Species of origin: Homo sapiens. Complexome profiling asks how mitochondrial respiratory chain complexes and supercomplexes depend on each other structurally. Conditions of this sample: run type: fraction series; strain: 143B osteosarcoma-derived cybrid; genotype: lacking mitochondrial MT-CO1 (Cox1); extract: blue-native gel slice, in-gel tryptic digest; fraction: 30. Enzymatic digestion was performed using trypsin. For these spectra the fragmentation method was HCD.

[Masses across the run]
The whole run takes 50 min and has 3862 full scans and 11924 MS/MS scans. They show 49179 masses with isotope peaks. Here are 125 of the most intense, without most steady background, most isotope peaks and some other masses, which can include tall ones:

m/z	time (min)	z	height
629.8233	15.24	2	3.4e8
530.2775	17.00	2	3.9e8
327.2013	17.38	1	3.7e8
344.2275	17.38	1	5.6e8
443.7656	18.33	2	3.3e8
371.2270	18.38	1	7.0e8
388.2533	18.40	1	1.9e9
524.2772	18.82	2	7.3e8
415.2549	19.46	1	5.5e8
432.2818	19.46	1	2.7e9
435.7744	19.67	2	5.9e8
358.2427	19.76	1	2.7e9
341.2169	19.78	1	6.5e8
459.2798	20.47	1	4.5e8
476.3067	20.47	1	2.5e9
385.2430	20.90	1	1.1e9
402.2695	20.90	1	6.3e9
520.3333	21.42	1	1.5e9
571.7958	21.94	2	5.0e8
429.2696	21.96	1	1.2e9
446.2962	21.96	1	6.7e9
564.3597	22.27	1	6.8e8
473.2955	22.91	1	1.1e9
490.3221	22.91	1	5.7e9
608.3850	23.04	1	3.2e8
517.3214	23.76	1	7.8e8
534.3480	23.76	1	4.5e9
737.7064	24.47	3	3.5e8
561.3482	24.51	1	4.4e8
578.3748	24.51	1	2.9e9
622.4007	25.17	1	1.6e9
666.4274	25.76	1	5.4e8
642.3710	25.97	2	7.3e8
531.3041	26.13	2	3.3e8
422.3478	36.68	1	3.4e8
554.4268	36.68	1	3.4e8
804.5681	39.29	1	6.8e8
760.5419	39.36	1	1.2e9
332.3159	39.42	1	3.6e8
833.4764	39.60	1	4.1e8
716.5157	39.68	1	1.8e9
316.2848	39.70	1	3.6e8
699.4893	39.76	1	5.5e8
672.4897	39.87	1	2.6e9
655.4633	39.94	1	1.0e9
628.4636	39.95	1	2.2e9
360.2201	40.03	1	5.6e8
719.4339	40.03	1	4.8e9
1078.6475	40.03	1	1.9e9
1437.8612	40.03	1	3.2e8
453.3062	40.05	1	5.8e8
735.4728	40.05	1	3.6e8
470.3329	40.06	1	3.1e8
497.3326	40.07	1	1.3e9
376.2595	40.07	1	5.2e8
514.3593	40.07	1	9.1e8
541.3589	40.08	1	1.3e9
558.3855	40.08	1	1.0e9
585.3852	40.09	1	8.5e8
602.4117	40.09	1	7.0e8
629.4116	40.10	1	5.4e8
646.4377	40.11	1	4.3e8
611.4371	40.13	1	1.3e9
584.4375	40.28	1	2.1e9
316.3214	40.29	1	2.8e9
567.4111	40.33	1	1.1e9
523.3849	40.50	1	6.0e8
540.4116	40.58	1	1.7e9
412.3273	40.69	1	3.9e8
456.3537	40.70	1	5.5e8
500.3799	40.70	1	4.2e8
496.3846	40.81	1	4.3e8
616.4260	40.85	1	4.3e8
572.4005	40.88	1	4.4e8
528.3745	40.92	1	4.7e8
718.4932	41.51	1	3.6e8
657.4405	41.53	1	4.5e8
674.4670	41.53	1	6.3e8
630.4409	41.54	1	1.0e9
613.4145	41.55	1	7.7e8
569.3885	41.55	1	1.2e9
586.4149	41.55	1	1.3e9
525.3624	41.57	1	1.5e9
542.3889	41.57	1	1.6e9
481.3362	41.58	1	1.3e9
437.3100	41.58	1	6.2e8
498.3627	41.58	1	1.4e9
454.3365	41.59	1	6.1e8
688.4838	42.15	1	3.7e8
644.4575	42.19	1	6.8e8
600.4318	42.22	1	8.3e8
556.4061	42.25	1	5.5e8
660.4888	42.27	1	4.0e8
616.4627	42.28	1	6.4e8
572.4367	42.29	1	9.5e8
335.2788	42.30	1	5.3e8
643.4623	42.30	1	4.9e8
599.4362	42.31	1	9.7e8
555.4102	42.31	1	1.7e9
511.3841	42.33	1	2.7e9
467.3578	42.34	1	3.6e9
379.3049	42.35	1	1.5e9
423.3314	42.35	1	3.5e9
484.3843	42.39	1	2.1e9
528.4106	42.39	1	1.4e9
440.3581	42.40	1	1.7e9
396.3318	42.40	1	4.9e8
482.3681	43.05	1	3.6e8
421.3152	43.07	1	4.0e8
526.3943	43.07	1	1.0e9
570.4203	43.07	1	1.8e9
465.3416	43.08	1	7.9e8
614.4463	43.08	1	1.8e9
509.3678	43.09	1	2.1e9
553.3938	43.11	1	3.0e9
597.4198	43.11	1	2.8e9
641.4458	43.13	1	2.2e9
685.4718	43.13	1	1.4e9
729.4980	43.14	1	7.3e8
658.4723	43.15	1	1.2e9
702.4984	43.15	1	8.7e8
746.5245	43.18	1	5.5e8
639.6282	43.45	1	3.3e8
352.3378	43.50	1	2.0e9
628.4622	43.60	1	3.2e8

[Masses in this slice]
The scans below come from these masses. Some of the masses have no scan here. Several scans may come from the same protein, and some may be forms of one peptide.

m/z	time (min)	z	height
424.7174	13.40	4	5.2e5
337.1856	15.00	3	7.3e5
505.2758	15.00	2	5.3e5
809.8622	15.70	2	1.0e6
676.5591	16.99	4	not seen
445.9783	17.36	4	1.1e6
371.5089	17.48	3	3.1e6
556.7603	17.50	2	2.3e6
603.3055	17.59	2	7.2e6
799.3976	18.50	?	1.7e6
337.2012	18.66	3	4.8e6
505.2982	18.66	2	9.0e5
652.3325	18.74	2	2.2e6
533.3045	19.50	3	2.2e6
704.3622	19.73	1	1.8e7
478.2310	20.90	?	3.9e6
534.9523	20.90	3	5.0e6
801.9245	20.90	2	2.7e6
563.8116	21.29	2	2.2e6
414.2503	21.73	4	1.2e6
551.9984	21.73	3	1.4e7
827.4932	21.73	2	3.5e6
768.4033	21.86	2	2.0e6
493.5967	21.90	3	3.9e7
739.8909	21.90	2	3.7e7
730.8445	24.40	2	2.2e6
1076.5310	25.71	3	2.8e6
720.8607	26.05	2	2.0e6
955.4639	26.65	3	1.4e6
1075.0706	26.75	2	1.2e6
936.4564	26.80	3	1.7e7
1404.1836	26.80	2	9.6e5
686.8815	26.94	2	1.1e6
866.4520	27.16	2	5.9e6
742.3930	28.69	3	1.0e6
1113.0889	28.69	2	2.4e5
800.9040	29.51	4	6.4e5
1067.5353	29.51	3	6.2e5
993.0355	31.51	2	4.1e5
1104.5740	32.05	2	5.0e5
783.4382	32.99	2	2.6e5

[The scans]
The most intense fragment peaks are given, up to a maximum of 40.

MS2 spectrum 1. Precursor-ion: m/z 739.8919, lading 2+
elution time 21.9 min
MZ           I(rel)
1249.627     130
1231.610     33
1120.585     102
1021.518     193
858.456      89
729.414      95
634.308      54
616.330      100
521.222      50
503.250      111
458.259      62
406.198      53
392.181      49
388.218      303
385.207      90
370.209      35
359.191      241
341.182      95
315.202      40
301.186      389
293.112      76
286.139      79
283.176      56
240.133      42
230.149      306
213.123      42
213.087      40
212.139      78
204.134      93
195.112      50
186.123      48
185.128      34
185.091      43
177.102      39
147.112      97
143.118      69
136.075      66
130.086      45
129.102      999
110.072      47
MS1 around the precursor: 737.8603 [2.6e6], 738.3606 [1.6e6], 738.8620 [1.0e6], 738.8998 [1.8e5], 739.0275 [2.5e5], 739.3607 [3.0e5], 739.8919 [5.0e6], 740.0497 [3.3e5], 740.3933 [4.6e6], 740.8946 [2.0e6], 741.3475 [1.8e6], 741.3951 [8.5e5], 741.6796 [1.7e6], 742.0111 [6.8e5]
Fragment assignments: {"y1": 147.112, "y2": 204.134, "y3": 301.186, "y4": 388.218, "y6": 616.330, "y7": 729.414, "y8": 858.456, "y9": 1021.518, "y10": 1120.585, "y11": 1249.627, "b2": 230.149, "b3": 359.191, "b4": 458.259, "y1-H2O": 129.102, "y1-NH3": 130.086, "y2-H2O": 186.123, "y3-H2O": 283.176, "y4-H2O": 370.209, "y11-H2O": 1231.610, "b2-H2O": 212.139, "b2-NH3": 213.123, "b3-H2O": 341.182, "internal SP": 185.091, "internal YE": 293.112, "internal EVY": 392.181, "internal YEL": 406.198, "internal EVYE": 521.222, "Imm-Y": 136.075}
Possible peptides:
  TKEVYELLDSPGK [99%]
Protein: Bifunctional phosphoribosylaminoimidazole carboxylase/phosphoribosylaminoimidazole succinocarboxamide synthetase (PAICS, P22234)

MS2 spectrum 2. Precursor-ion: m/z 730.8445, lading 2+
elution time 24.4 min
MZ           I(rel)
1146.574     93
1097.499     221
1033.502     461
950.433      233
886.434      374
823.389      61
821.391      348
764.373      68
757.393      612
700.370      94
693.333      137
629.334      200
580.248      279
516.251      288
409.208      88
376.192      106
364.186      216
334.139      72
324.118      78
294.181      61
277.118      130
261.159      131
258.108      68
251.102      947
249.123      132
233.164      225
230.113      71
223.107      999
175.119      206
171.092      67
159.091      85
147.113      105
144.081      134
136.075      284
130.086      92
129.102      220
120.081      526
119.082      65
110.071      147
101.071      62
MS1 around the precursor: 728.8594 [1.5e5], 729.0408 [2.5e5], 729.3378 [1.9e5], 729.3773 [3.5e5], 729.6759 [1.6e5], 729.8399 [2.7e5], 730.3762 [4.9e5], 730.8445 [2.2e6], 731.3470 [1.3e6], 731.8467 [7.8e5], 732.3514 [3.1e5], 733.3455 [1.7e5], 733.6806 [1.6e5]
Fragment assignments: {"y1": 175.119, "y3": 376.192, "y5": 580.248, "y6": 693.333, "y7": 764.373, "y8": 821.391, "y9": 950.433, "y10": 1097.499, "b2": 251.102, "b3": 364.186, "y5-CH4SO": 516.251, "y6-CH4SO": 629.334, "y7-CH4SO": 700.370, "y8-CH4SO": 757.393, "y9-CH4SO": 886.434, "y10-CH4SO": 1033.502, "a2": 223.107, "internal IF-CO": 233.164, "internal FE-CO": 249.123, "internal EGA": 258.108, "internal IF": 261.159, "internal FE": 277.118, "internal FEG": 334.139, "Imm-F": 120.081, "Imm-Y": 136.075}
Possible peptides:
  SYIFEGALGM(ox)SNR [99%]
Protein: Vacuolar ATPase assembly integral membrane protein VMA21 (VMA21, Q3ZAQ7)

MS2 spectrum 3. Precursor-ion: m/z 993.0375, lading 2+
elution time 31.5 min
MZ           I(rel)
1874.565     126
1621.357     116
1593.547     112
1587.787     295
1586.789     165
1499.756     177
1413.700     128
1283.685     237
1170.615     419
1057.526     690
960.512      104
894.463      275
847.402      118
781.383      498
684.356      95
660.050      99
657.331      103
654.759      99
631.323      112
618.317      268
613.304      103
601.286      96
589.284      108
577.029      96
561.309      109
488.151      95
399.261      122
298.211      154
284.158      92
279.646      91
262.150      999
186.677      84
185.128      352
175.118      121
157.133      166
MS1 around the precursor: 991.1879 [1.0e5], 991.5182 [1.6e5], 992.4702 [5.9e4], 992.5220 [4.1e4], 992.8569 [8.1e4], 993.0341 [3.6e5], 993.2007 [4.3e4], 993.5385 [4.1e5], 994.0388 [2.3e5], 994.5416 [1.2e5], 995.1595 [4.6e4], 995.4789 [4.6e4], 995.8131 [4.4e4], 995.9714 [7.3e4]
Fragment assignments: {"y1": 175.118, "y2": 262.150, "y6": 618.317, "y7": 781.383, "y8": 894.463, "y9": 1057.526, "y10": 1170.615, "y11": 1283.685, "y13": 1499.756, "y14": 1586.789, "b2": 185.128, "b3": 298.211, "b4": 399.261, "y6-NH3": 601.286, "b7-H2O": 684.356, "a2": 157.133, "y14 13C": 1587.787}
Possible peptides:
  IALTSSELLYIYGALDSR [99%]
Protein: Poly(A) RNA polymerase, mitochondrial (MTPAP, Q9NVV4)

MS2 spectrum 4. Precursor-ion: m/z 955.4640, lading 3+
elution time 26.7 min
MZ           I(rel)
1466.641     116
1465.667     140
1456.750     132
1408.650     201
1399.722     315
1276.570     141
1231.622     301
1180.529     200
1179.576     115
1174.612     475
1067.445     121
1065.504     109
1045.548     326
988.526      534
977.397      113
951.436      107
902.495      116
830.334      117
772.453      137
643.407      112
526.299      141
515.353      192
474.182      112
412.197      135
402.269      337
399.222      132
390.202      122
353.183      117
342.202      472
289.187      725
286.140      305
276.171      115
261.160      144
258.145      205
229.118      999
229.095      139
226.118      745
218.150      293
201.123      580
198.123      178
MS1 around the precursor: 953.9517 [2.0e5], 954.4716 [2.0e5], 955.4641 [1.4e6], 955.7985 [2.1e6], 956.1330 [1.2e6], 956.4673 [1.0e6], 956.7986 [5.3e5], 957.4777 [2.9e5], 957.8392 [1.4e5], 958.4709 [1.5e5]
Fragment assignments: no assignments
Possible peptides: no confident match

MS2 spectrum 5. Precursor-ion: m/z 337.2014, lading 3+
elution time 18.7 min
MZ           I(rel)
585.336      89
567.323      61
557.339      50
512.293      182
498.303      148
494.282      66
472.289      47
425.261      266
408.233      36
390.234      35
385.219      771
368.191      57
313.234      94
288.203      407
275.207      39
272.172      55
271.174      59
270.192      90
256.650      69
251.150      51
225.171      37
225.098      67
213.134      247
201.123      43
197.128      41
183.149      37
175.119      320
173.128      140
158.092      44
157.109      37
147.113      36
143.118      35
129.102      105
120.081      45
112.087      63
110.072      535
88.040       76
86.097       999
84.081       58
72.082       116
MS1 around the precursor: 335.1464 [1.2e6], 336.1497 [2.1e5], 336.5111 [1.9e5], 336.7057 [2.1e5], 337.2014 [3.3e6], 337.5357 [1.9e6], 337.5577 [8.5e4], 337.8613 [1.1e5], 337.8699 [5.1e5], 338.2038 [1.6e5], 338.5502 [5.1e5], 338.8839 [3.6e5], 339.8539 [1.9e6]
Fragment assignments: {"y1": 175.119, "y2": 288.203, "y3": 425.261, "y3++": 213.134, "y4": 512.293, "y4++": 256.650, "b2": 270.192, "b3": 385.219, "b4": 498.303, "b5": 585.336, "y1-H2O": 157.109, "y1-NH3": 158.092, "y2-NH3": 271.174, "y3-NH3": 408.233, "y4-H2O": 494.282, "b3-NH3": 368.191, "b5-H2O": 567.323, "a5": 557.339, "internal LS-CO": 173.128, "internal LS": 201.123, "internal SH": 225.098, "internal HL": 251.150, "Imm-L/I": 86.097, "Imm-D": 88.040, "Imm-H": 110.072, "Imm-R-NH3": 112.087}
Possible peptides:
  RLDLSHLR [99%]
Protein: Rho guanine nucleotide exchange factor 1 (ARHGEF1, Q92888)

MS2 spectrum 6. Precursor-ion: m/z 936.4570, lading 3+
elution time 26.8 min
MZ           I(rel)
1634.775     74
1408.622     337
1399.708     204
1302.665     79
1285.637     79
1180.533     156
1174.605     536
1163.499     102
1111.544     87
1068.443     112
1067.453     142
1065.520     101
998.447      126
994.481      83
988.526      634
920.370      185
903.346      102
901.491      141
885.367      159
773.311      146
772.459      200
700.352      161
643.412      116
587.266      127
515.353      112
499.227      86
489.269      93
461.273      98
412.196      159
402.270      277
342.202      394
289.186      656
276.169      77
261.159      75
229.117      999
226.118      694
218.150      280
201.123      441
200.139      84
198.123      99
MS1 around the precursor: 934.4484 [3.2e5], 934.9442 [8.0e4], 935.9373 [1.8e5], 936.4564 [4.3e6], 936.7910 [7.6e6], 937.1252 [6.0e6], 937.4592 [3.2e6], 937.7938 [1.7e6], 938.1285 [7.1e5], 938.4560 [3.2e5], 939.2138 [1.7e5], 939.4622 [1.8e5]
Fragment assignments: {"y2": 218.150, "y3": 289.186, "y4": 402.270, "y5": 515.353, "y6": 643.412, "y7": 772.459, "y8": 901.491, "y9": 988.526, "y10": 1174.605, "y11": 1302.665, "y12": 1399.708, "b2": 229.117, "b3": 342.202, "b4": 489.269, "b8": 994.481, "b9": 1065.520, "b12": 1408.622, "y2-H2O": 200.139, "y11-NH3": 1285.637, "a2": 201.123, "a4": 461.273, "internal PQ-CO": 198.123, "internal PQ": 226.118, "internal LF": 261.159, "internal FK": 276.169, "internal PQW": 412.196, "internal PQWS": 499.227}
Possible peptides:
  VELFFKDDANNDPQWSEEQLIAAK [99%]
Protein: Bifunctional phosphoribosylaminoimidazole carboxylase/phosphoribosylaminoimidazole succinocarboxamide synthetase (PAICS, P22234)

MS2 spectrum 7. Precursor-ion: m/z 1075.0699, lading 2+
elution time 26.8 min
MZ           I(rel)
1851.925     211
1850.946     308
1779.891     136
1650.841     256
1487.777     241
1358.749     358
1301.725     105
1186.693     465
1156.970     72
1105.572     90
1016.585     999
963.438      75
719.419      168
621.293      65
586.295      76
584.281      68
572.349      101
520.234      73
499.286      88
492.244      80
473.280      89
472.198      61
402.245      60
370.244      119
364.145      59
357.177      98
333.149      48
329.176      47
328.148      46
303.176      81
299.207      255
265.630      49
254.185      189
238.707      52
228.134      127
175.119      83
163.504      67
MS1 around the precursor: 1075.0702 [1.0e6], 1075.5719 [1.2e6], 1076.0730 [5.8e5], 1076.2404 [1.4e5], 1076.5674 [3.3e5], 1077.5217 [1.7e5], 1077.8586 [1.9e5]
Fragment assignments: {"y1": 175.119, "y3": 303.176, "y4": 402.245, "y5": 473.280, "y6": 572.349, "y7": 719.419, "y10": 1016.585, "y12": 1186.693, "y13": 1301.725, "y14": 1358.749, "y15": 1487.777, "y16": 1650.841, "y17": 1779.891, "b2": 299.207, "b3": 370.244, "b4": 499.286, "b8": 963.438, "internal VAG": 228.134, "internal KAEY": 492.244}
Possible peptides:
  (cam)-IKAEYEGDGIPTVFVAVAGR [70%]
  IK(cam)AEYEGDGIPTVFVAVAGR [5%]
  anything else [25%]
These differ only in where the modification sits.
Protein: Bifunctional phosphoribosylaminoimidazole carboxylase/phosphoribosylaminoimidazole succinocarboxamide synthetase (PAICS, P22234), if the peptide is right

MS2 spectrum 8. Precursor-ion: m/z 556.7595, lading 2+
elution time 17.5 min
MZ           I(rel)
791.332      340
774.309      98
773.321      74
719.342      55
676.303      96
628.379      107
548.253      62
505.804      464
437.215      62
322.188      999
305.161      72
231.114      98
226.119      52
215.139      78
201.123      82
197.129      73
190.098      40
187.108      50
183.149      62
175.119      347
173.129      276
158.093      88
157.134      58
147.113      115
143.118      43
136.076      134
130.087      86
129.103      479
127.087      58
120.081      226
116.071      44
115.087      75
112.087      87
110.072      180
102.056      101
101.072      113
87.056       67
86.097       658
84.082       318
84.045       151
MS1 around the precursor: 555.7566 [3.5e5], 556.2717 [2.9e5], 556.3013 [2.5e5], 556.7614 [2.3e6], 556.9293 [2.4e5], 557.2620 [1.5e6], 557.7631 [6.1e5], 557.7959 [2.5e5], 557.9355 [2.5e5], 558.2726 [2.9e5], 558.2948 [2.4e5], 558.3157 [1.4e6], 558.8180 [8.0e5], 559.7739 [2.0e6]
Fragment assignments: {"y1": 175.119, "y2": 322.188, "y3": 437.215, "b5": 676.303, "b6": 791.332, "y1-NH3": 158.093, "y2-NH3": 305.161, "b6-H2O": 773.321, "b6-NH3": 774.309, "a1": 101.072, "Imm-E-H2O": 84.045, "Imm-E": 102.056, "Imm-R-NH3": 112.087, "Imm-F": 120.081}
Possible peptides:
  QFREDDFR [90%]
Protein: Serine hydroxymethyltransferase, mitochondrial (SHMT2, P34897)

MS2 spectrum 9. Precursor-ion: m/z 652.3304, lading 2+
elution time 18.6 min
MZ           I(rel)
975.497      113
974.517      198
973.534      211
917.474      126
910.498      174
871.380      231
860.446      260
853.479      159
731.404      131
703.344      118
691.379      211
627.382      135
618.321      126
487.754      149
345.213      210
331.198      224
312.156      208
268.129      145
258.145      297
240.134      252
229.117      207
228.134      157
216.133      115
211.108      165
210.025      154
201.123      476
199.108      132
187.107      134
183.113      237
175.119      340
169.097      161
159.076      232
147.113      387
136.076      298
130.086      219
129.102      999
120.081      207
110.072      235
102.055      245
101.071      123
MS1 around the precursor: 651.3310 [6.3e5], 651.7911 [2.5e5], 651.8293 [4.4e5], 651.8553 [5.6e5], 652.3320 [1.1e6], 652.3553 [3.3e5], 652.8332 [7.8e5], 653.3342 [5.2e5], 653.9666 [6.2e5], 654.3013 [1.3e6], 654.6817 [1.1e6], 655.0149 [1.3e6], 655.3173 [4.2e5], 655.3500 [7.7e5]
Fragment assignments: {"y1": 147.113, "y6": 691.379, "y8++": 487.754, "b2": 229.117, "y1-H2O": 129.102, "y1-NH3": 130.086, "y6-CH4SO": 627.382, "y8-CH4SO": 910.498, "b2-H2O": 211.108, "b3-H2O": 312.156, "a1": 102.055, "a2": 201.123, "Imm-Q": 101.071}
Possible peptides:
  EVTPE(cam)GLQM(ox)VK [35%]
  anything else [65%]
Protein: Bifunctional phosphoribosylaminoimidazole carboxylase/phosphoribosylaminoimidazole succinocarboxamide synthetase (PAICS, P22234), if the peptide is right

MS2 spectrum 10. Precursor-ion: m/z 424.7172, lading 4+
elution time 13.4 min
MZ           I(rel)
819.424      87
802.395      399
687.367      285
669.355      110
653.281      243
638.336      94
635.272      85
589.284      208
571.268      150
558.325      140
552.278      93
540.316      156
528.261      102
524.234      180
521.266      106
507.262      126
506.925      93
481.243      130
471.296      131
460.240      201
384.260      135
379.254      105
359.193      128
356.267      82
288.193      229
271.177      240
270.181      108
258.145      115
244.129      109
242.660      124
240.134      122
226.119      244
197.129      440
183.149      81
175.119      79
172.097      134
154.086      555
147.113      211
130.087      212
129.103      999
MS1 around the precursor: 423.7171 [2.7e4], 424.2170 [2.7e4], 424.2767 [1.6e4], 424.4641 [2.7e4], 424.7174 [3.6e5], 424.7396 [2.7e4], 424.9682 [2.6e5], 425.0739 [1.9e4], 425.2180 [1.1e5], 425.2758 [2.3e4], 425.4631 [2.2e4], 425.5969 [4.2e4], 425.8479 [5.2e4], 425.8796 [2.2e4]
Fragment assignments: {"y1": 147.113, "y4": 524.234, "y5": 653.281, "y14+++": 528.261, "b4": 384.260, "y1-H2O": 129.103, "y1-NH3": 130.087, "y2-H2O": 258.145, "y3-CH4SO": 359.193, "y4-CH4SO": 460.240, "y5-CH4SO": 589.284, "y5-H2O": 635.272, "a4": 356.267}
Possible peptides:
  LGGK(me2)LSSEDKETM(ox)EK [25%]
  LGGKLSSEDK(me2)ETM(ox)EK [10%]
  anything else [65%]
These differ only in where the modification sits.
Protein: Endoplasmic reticulum chaperone BiP (HSPA5, P11021), if the peptide is right

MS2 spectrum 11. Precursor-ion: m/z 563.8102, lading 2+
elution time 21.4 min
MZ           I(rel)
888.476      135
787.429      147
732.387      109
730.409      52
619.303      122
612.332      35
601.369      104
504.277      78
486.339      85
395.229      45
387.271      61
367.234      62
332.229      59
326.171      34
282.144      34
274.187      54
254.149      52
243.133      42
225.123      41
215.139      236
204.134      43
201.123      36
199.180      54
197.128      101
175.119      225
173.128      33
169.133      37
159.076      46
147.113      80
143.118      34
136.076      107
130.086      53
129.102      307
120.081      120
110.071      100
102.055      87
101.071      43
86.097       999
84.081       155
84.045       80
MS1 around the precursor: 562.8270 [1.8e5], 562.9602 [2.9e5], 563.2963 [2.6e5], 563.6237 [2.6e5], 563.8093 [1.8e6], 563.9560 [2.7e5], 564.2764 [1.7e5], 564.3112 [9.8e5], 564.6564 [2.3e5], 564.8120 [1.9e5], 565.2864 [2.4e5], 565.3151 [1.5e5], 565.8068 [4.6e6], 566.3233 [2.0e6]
Fragment assignments: {"y1": 147.113, "y2": 204.134, "y3": 332.229, "y5": 504.277, "y6": 619.303, "y7": 732.387, "b3": 282.144, "b4": 395.229, "y1-H2O": 129.102, "y1-NH3": 130.086, "a1": 84.045, "a3": 254.149, "a4": 367.234, "Imm-K-NH3": 84.081, "Imm-L/I": 86.097, "Imm-Q": 101.071}
Possible peptides:
  (pyro)-QGILLDGDKGK [99%]
Protein: 4-hydroxyphenylpyruvate dioxygenase-like protein (HPDL, Q96IR7)

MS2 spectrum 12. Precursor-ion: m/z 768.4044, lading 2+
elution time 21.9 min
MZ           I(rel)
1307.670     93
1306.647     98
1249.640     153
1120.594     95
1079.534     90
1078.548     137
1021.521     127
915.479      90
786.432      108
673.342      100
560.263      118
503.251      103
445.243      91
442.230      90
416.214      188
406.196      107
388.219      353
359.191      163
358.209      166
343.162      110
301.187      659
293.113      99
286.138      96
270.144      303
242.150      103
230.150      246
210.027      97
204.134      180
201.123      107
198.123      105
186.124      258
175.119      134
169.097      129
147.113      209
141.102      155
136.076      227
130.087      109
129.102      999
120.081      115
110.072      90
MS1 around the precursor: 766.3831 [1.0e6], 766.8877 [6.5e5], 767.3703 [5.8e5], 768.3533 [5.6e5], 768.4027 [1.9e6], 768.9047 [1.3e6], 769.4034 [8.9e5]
Fragment assignments: no assignments
Possible peptides: none found

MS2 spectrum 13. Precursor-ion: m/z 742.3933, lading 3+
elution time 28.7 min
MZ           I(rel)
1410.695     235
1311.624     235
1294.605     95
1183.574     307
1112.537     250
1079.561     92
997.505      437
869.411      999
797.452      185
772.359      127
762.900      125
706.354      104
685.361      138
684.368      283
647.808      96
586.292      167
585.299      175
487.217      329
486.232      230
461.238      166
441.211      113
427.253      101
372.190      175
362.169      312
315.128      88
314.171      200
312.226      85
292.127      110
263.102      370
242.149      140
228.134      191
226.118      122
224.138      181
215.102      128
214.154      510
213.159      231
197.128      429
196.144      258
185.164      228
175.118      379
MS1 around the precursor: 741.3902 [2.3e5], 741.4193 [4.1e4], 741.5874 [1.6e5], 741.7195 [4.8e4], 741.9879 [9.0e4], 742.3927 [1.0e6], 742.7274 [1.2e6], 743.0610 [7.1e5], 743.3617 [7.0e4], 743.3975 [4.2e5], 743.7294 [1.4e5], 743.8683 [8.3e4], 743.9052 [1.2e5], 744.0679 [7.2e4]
Fragment assignments: {"y1": 175.118, "y6": 772.359, "y7": 869.411, "y8": 997.505, "y9": 1112.537, "y10": 1183.574, "y11": 1311.624, "y12": 1410.695, "b2": 242.149, "y11-NH3": 1294.605, "y11-NH3++": 647.808, "b2-H2O": 224.138, "b3-NH3": 372.190, "b4-H2O": 486.232, "b4-NH3": 487.217, "b5-H2O": 585.299, "b6-H2O": 684.368, "b7-H2O": 797.452, "a2": 214.154, "internal VI-CO": 185.164, "internal VI": 213.159, "internal DV": 215.102, "internal VQ": 228.134, "internal FD": 263.102, "internal VVI": 312.226, "internal DVV": 314.171, "internal QAD": 315.128, "internal FDV": 362.169, "internal DVVI": 427.253, "internal FDVV": 461.238}
Possible peptides:
  QLFDVVIVQADKPSFFTDR [99%]
Protein: 5'-nucleotidase domain-containing protein 2 (NT5DC2, Q9H857)

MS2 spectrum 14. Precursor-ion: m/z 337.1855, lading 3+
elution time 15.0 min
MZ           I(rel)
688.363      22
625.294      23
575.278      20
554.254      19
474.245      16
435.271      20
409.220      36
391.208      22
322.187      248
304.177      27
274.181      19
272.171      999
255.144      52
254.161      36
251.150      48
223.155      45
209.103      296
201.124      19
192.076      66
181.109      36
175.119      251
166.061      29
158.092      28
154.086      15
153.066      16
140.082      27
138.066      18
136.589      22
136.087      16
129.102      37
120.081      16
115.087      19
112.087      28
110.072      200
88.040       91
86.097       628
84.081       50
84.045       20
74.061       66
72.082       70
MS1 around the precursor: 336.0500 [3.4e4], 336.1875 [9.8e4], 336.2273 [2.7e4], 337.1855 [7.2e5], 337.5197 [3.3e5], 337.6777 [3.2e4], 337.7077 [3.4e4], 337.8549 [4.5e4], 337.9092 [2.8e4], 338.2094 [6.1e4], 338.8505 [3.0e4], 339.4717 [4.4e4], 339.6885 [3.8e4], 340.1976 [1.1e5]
Fragment assignments: {"y1": 175.119, "y2": 272.171, "y2++": 136.589, "y5": 575.278, "y6": 688.363, "b3": 322.187, "b4": 435.271, "y1-NH3": 158.092, "y2-H2O": 254.161, "y2-NH3": 255.144, "b3-H2O": 304.177, "internal AH-CO": 181.109, "internal IS": 201.124, "internal AH": 209.103, "internal HI-CO": 223.155, "internal HI": 251.150, "internal AHIS": 409.220, "Imm-T": 74.061, "Imm-L/I": 86.097, "Imm-D": 88.040, "Imm-H": 110.072, "Imm-R-NH3": 112.087}
Possible peptides:
  LAHISTDPR [95%]
Protein: ATP-dependent RNA helicase DHX30 (DHX30, Q7L2E3)

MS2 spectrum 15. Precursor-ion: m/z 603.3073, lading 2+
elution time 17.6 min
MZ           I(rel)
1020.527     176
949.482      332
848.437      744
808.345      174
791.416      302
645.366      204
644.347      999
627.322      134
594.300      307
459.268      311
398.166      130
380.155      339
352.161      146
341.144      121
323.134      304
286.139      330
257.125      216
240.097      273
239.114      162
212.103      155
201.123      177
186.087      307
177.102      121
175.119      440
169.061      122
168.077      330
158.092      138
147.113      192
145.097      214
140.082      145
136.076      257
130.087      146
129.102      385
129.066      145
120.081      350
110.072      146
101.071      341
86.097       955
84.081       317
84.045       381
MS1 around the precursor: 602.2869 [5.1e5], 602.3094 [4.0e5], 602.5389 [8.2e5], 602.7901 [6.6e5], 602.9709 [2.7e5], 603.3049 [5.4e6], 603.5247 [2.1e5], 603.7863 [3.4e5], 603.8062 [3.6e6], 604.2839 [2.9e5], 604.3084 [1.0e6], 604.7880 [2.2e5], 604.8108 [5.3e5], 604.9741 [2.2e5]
Fragment assignments: {"y1": 175.119, "y4": 459.268, "y6": 644.347, "y7": 791.416, "y8": 848.437, "y9": 949.482, "y10": 1020.527, "b2": 186.087, "b3": 257.125, "y6-NH3": 627.322, "b2-H2O": 168.077, "b2-NH3": 169.061, "b3-H2O": 239.114, "b3-NH3": 240.097, "b4-NH3": 341.144, "b5-NH3": 398.166, "a1": 101.071, "a2": 158.092, "prec-H2O++": 594.300, "internal GA": 129.066, "Imm-Q-NH3": 84.045, "Imm-L/I": 86.097, "Imm-F": 120.081}
Possible peptides:
  QGATGFGQGNIR [99%]
Protein: 4-hydroxyphenylpyruvate dioxygenase-like protein (HPDL, Q96IR7)

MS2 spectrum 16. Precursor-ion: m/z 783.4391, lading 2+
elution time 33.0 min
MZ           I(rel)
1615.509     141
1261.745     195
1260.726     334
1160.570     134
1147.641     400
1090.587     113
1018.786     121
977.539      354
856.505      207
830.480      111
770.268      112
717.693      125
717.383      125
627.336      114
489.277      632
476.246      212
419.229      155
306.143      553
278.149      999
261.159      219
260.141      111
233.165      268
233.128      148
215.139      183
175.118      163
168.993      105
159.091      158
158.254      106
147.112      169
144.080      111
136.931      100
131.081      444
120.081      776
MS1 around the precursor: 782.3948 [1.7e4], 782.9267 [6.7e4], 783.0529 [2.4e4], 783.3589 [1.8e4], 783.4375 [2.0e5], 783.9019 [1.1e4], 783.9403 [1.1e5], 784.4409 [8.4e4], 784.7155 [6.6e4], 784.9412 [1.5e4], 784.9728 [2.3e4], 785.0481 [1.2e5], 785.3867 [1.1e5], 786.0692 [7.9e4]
Fragment assignments: {"y1": 175.118, "y5": 489.277, "y7": 717.383, "y8": 830.480, "y9": 977.539, "y11": 1147.641, "y12": 1260.726, "b2": 306.143, "b3": 419.229, "b4": 476.246, "a1": 131.081, "a2": 278.149, "internal FI-CO": 233.165, "internal FI": 261.159, "Imm-F": 120.081}
Possible peptides:
  (cam)-TFIGIFLIDGVTGR [60%]
  anything else [40%]
Protein: ER membrane protein complex subunit 1 (EMC1, Q8N766), if the peptide is right

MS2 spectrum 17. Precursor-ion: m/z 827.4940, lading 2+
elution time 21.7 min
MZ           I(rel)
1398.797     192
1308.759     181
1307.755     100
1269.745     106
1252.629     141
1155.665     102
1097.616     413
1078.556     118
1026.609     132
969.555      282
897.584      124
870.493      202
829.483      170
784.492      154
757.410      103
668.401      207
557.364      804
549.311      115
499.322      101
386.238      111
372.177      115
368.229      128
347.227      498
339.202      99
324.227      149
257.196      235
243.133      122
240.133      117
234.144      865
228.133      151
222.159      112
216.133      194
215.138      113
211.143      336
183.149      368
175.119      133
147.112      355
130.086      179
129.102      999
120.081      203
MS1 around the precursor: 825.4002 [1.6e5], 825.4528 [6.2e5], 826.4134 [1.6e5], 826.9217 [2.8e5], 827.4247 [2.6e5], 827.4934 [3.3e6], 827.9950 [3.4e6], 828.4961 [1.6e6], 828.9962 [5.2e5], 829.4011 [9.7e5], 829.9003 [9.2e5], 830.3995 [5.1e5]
Fragment assignments: {"y1": 147.112, "y2": 234.144, "y3": 347.227, "y5": 557.364, "y7": 784.492, "y8": 897.584, "y9": 1026.609, "y10": 1155.665, "b2": 257.196, "b3": 386.238, "b4": 499.322, "b6": 757.410, "b7": 870.493, "b8": 969.555, "b9": 1097.616, "b9++": 549.311, "b11": 1307.755, "y1-H2O": 129.102, "y1-NH3": 130.086, "y2-H2O": 216.133, "y6-NH3": 668.401, "b3-H2O": 368.229, "internal PI-CO": 183.149, "internal PI": 211.143, "internal EL-CO": 215.138, "internal VQ": 228.133, "internal EL": 243.133, "internal PII": 324.227, "internal QPI": 339.202, "internal ELE": 372.177}
Possible peptides:
  KKELEEIVQPIISK [99%]
Protein: Endoplasmic reticulum chaperone BiP (HSPA5, P11021)

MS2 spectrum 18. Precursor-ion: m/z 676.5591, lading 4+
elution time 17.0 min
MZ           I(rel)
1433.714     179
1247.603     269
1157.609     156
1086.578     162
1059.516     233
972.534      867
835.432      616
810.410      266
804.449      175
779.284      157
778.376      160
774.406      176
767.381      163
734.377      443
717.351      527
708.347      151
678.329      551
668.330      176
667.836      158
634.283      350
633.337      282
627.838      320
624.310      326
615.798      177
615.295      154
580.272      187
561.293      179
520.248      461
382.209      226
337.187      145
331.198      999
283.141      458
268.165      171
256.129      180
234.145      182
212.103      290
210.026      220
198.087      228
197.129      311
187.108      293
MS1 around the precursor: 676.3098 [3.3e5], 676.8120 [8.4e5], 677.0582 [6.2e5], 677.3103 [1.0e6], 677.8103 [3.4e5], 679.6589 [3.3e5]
Fragment assignments: no assignments
Possible peptides: unidentified

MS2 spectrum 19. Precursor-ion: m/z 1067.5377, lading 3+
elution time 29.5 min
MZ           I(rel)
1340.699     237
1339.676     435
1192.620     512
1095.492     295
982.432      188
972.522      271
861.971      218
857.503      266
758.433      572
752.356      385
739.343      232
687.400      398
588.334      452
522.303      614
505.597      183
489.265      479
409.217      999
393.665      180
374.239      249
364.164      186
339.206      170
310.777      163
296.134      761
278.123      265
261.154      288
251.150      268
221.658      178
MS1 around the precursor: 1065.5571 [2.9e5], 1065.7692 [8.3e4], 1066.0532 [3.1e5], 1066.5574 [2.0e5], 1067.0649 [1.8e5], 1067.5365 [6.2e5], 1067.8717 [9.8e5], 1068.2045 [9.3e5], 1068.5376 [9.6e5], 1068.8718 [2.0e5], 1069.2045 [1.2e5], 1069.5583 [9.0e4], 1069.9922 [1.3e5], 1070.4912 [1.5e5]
Fragment assignments: {"y2": 261.154, "y3": 374.239, "y4": 489.265, "y5": 588.334, "y6": 687.400, "y7": 758.433, "y8": 857.503, "y9": 972.522, "y11": 1192.620, "y12": 1339.676, "b3": 296.134, "b4": 409.217, "b5": 522.303, "b14++": 752.356, "b3-H2O": 278.123, "internal HL": 251.150}
Possible peptides:
  SAHLLPEHIFDGEGLASSFGYDVAVVDLNK [90%]
Protein: Integrin alpha-6 (ITGA6, P23229)

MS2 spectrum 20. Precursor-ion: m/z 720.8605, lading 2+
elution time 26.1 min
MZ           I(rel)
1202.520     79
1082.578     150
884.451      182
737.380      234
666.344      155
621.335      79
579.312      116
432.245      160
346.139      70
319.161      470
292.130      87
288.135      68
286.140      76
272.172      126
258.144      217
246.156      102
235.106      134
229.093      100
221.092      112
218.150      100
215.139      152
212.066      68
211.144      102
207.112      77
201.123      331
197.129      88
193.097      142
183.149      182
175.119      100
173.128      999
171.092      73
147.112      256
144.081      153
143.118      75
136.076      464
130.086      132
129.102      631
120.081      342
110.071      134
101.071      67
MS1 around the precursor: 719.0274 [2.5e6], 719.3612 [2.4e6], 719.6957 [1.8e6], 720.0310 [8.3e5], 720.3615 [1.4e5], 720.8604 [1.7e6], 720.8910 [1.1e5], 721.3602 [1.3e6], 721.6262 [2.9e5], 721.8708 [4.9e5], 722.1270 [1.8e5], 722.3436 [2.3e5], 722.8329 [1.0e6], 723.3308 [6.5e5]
Fragment assignments: no assignments
Possible peptides: not identified

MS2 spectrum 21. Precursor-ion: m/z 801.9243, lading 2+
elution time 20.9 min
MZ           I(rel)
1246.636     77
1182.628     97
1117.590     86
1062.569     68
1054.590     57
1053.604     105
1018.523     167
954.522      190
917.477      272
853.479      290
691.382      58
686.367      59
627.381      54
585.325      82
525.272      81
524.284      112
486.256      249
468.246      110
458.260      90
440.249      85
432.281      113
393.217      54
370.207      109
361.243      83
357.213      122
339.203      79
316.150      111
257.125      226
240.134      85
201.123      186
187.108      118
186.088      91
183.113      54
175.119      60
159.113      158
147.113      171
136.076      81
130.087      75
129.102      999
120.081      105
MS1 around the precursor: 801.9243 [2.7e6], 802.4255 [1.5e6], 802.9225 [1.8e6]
Fragment assignments: {"y1": 147.113, "y3": 393.217, "y6": 691.382, "y8": 917.477, "y9": 1018.523, "y10": 1117.590, "y11": 1246.636, "b3": 357.213, "b4": 486.256, "b5": 585.325, "b6": 686.367, "y1-H2O": 129.102, "y1-NH3": 130.087, "y6-CH4SO": 627.381, "y8-CH4SO": 853.479, "y9-CH4SO": 954.522, "b3-H2O": 339.203, "b4-H2O": 468.246, "a2": 201.123, "a4": 458.260}
Possible peptides:
  DLKEVTPEGLQM(ox)VK [99%]
Protein: Bifunctional phosphoribosylaminoimidazole carboxylase/phosphoribosylaminoimidazole succinocarboxamide synthetase (PAICS, P22234)

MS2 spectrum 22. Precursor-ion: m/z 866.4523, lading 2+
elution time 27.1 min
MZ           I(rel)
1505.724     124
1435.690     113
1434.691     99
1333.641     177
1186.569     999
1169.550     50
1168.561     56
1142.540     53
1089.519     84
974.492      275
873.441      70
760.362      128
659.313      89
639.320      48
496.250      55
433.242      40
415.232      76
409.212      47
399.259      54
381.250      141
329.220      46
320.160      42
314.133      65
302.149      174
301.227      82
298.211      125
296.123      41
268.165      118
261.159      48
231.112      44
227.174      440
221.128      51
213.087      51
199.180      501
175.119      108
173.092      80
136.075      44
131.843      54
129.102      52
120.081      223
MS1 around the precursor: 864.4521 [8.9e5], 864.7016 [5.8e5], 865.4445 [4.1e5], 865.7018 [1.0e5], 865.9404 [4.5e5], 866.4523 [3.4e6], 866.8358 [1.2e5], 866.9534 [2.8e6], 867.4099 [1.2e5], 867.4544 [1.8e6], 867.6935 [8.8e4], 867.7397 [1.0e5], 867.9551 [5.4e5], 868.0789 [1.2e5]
Fragment assignments: {"y1": 175.119, "y4": 496.250, "y5": 659.313, "y6": 760.362, "y7": 873.441, "y8": 974.492, "y9": 1089.519, "y10": 1186.569, "y11": 1333.641, "y12": 1434.691, "y13": 1505.724, "b2": 227.174, "b3": 298.211, "b4": 399.259, "y10-H2O": 1168.561, "y10-NH3": 1169.550, "b4-H2O": 381.250, "a2": 199.180, "internal AT": 173.092, "internal PD": 213.087, "internal PDT-H2O": 296.123, "internal ATF-H2O": 302.149, "internal PDT": 314.133, "internal ATF": 320.160, "internal IATF": 433.242, "Imm-F": 120.081, "Imm-Y": 136.075, "y12 13C": 1435.690}
Possible peptides:
  LIATFPDTLTYSAYR [99%]
Protein: Integrin alpha-6 (ITGA6, P23229)

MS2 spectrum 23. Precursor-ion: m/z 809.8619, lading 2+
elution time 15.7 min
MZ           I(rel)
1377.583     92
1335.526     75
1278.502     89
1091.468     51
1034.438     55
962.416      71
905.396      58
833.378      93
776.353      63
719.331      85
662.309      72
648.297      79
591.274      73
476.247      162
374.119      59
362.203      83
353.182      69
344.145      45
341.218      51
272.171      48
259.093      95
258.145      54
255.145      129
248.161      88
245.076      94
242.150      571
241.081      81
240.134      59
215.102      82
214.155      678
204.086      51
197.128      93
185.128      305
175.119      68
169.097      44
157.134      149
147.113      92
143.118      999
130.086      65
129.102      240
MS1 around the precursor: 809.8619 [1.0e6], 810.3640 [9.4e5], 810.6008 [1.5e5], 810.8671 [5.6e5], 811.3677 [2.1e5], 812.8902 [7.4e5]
Fragment assignments: {"y1": 147.113, "y2": 248.161, "y3": 362.203, "y4": 476.247, "y5": 591.274, "y6": 662.309, "y7": 776.353, "y8": 905.396, "y9": 1034.438, "y11": 1278.502, "y12": 1377.583, "b2": 242.150, "b3": 341.218, "y1-H2O": 129.102, "y1-NH3": 130.086, "a1": 143.118, "a2": 214.155, "internal VD": 215.102, "internal EE-H2O": 241.081, "internal DE": 245.076, "internal EE": 259.093, "internal VDE": 344.145, "internal DEE": 374.119}
Possible peptides:
  (cam)-LAVDEEENADNNTK [70%]
  anything else [30%]
Protein: Transferrin receptor protein 1 (TFRC, P02786), if the peptide is right

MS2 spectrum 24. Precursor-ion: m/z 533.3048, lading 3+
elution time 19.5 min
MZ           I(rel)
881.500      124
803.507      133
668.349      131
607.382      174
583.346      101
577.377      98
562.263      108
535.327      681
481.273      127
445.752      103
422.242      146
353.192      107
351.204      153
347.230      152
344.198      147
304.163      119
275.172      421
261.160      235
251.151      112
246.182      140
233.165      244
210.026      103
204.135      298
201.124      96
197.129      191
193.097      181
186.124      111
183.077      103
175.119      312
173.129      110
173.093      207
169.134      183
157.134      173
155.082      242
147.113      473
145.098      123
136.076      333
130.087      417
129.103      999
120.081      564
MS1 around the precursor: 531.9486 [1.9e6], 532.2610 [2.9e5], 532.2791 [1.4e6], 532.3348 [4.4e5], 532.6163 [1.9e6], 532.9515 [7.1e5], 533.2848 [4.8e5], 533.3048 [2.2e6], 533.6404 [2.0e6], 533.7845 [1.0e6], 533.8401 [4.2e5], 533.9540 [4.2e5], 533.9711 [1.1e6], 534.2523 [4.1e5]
Fragment assignments: {"y1": 147.113, "y2": 246.182, "y3": 347.230, "y5": 607.382, "y7": 803.507, "y1-H2O": 129.103, "y1-NH3": 130.087, "b2-H2O": 183.077, "b5-H2O": 562.263, "b12-NH3++": 668.349, "a2": 173.093, "internal PVF": 344.198, "internal HSK": 353.192, "Imm-F": 120.081}
Possible peptides:
  EAEIHSKPVFITVK [90%]
Protein: Prostaglandin F2 receptor negative regulator (PTGFRN, Q9P2B2)

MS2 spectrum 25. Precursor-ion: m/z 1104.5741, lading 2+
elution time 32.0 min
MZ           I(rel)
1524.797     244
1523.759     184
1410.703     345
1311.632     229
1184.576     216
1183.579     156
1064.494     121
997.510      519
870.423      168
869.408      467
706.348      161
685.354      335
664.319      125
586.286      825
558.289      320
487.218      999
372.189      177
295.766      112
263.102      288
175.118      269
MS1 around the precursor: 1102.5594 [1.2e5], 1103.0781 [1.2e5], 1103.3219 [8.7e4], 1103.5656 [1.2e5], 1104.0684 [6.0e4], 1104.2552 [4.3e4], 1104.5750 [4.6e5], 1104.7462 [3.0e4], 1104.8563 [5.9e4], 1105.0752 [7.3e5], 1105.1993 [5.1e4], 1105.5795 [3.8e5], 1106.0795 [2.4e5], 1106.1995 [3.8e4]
Against scan 13, this peptide measures about 17.02 Da lighter. Shared peaks include scan 13's y1, y7, y8, y10, y11 and y12.
Fragment assignments: {"y1": 175.118, "y7": 869.408, "y8": 997.510, "y10": 1183.579, "y11": 1311.632, "y12": 1410.703, "y13": 1523.759, "b3": 372.189, "b4": 487.218, "b5": 586.286, "b6": 685.354, "a5": 558.289, "internal FD": 263.102, "y10 13C": 1184.576}
Possible peptides:
  (pyro)-QLFDVVIVQADKPSFFTDR [99%]
Protein: 5'-nucleotidase domain-containing protein 2 (NT5DC2, Q9H857)

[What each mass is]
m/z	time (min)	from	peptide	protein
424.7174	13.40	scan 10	LGGK(me2)LSSEDKETM(ox)EK (only a guess)	HSPA5, if the peptide is right
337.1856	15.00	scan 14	LAHISTDPR	DHX30
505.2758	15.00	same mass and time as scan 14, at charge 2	LAHISTDPR	DHX30
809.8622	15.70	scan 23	(cam)-LAVDEEENADNNTK (uncertain)	TFRC, if the peptide is right
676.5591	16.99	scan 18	unknown	-
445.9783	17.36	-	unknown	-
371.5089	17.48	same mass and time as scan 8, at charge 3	QFREDDFR	SHMT2
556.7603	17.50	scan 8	QFREDDFR	SHMT2
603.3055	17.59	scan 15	QGATGFGQGNIR	HPDL
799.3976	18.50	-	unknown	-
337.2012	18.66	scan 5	RLDLSHLR	ARHGEF1
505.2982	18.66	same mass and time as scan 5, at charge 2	RLDLSHLR	ARHGEF1
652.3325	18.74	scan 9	EVTPE(cam)GLQM(ox)VK (only a guess)	PAICS, if the peptide is right
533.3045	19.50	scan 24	EAEIHSKPVFITVK	PTGFRN
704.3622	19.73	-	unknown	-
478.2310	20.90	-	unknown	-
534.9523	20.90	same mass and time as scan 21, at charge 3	DLKEVTPEGLQM(ox)VK	PAICS
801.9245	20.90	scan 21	DLKEVTPEGLQM(ox)VK	PAICS
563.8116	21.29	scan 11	(pyro)-QGILLDGDKGK	HPDL
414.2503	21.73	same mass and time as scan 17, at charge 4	KKELEEIVQPIISK	HSPA5
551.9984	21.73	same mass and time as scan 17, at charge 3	KKELEEIVQPIISK	HSPA5
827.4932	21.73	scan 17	KKELEEIVQPIISK	HSPA5
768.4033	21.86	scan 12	unknown	-
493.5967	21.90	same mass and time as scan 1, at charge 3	TKEVYELLDSPGK	PAICS
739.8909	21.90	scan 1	TKEVYELLDSPGK	PAICS
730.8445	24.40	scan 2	SYIFEGALGM(ox)SNR	VMA21
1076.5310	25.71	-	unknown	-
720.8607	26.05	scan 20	unknown	-
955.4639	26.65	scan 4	unknown	-
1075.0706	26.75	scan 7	(cam)-IKAEYEGDGIPTVFVAVAGR (uncertain)	PAICS, if the peptide is right
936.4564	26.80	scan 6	VELFFKDDANNDPQWSEEQLIAAK	PAICS
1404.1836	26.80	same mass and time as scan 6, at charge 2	VELFFKDDANNDPQWSEEQLIAAK	PAICS
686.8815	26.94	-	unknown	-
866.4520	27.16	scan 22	LIATFPDTLTYSAYR	ITGA6
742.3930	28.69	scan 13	QLFDVVIVQADKPSFFTDR	NT5DC2
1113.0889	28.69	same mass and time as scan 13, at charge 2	QLFDVVIVQADKPSFFTDR	NT5DC2
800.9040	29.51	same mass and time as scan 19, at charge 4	SAHLLPEHIFDGEGLASSFGYDVAVVDLNK	ITGA6
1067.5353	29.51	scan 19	SAHLLPEHIFDGEGLASSFGYDVAVVDLNK	ITGA6
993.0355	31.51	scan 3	IALTSSELLYIYGALDSR	MTPAP
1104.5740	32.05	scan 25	(pyro)-QLFDVVIVQADKPSFFTDR	NT5DC2
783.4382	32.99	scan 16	(cam)-TFIGIFLIDGVTGR (uncertain)	EMC1, if the peptide is right

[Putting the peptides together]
- Scans 1, 6 and 21: 3 peptides of Bifunctional phosphoribosylaminoimidazole carboxylase/phosphoribosylaminoimidazole succinocarboxamide synthetase (PAICS, P22234). These scans cover residues 18-30, 126-149 and 233-246 of its 425 residues. Scans 7 and 9 may belong here too.
- Scans 11 and 15: 2 peptides of 4-hydroxyphenylpyruvate dioxygenase-like protein (HPDL, Q96IR7). These scans cover residues 310-320 and 344-355 of its 371 residues.
- Scans 19 and 22: 2 peptides of Integrin alpha-6 (ITGA6, P23229). These scans cover residues 337-366 and 739-753 of its 1130 residues.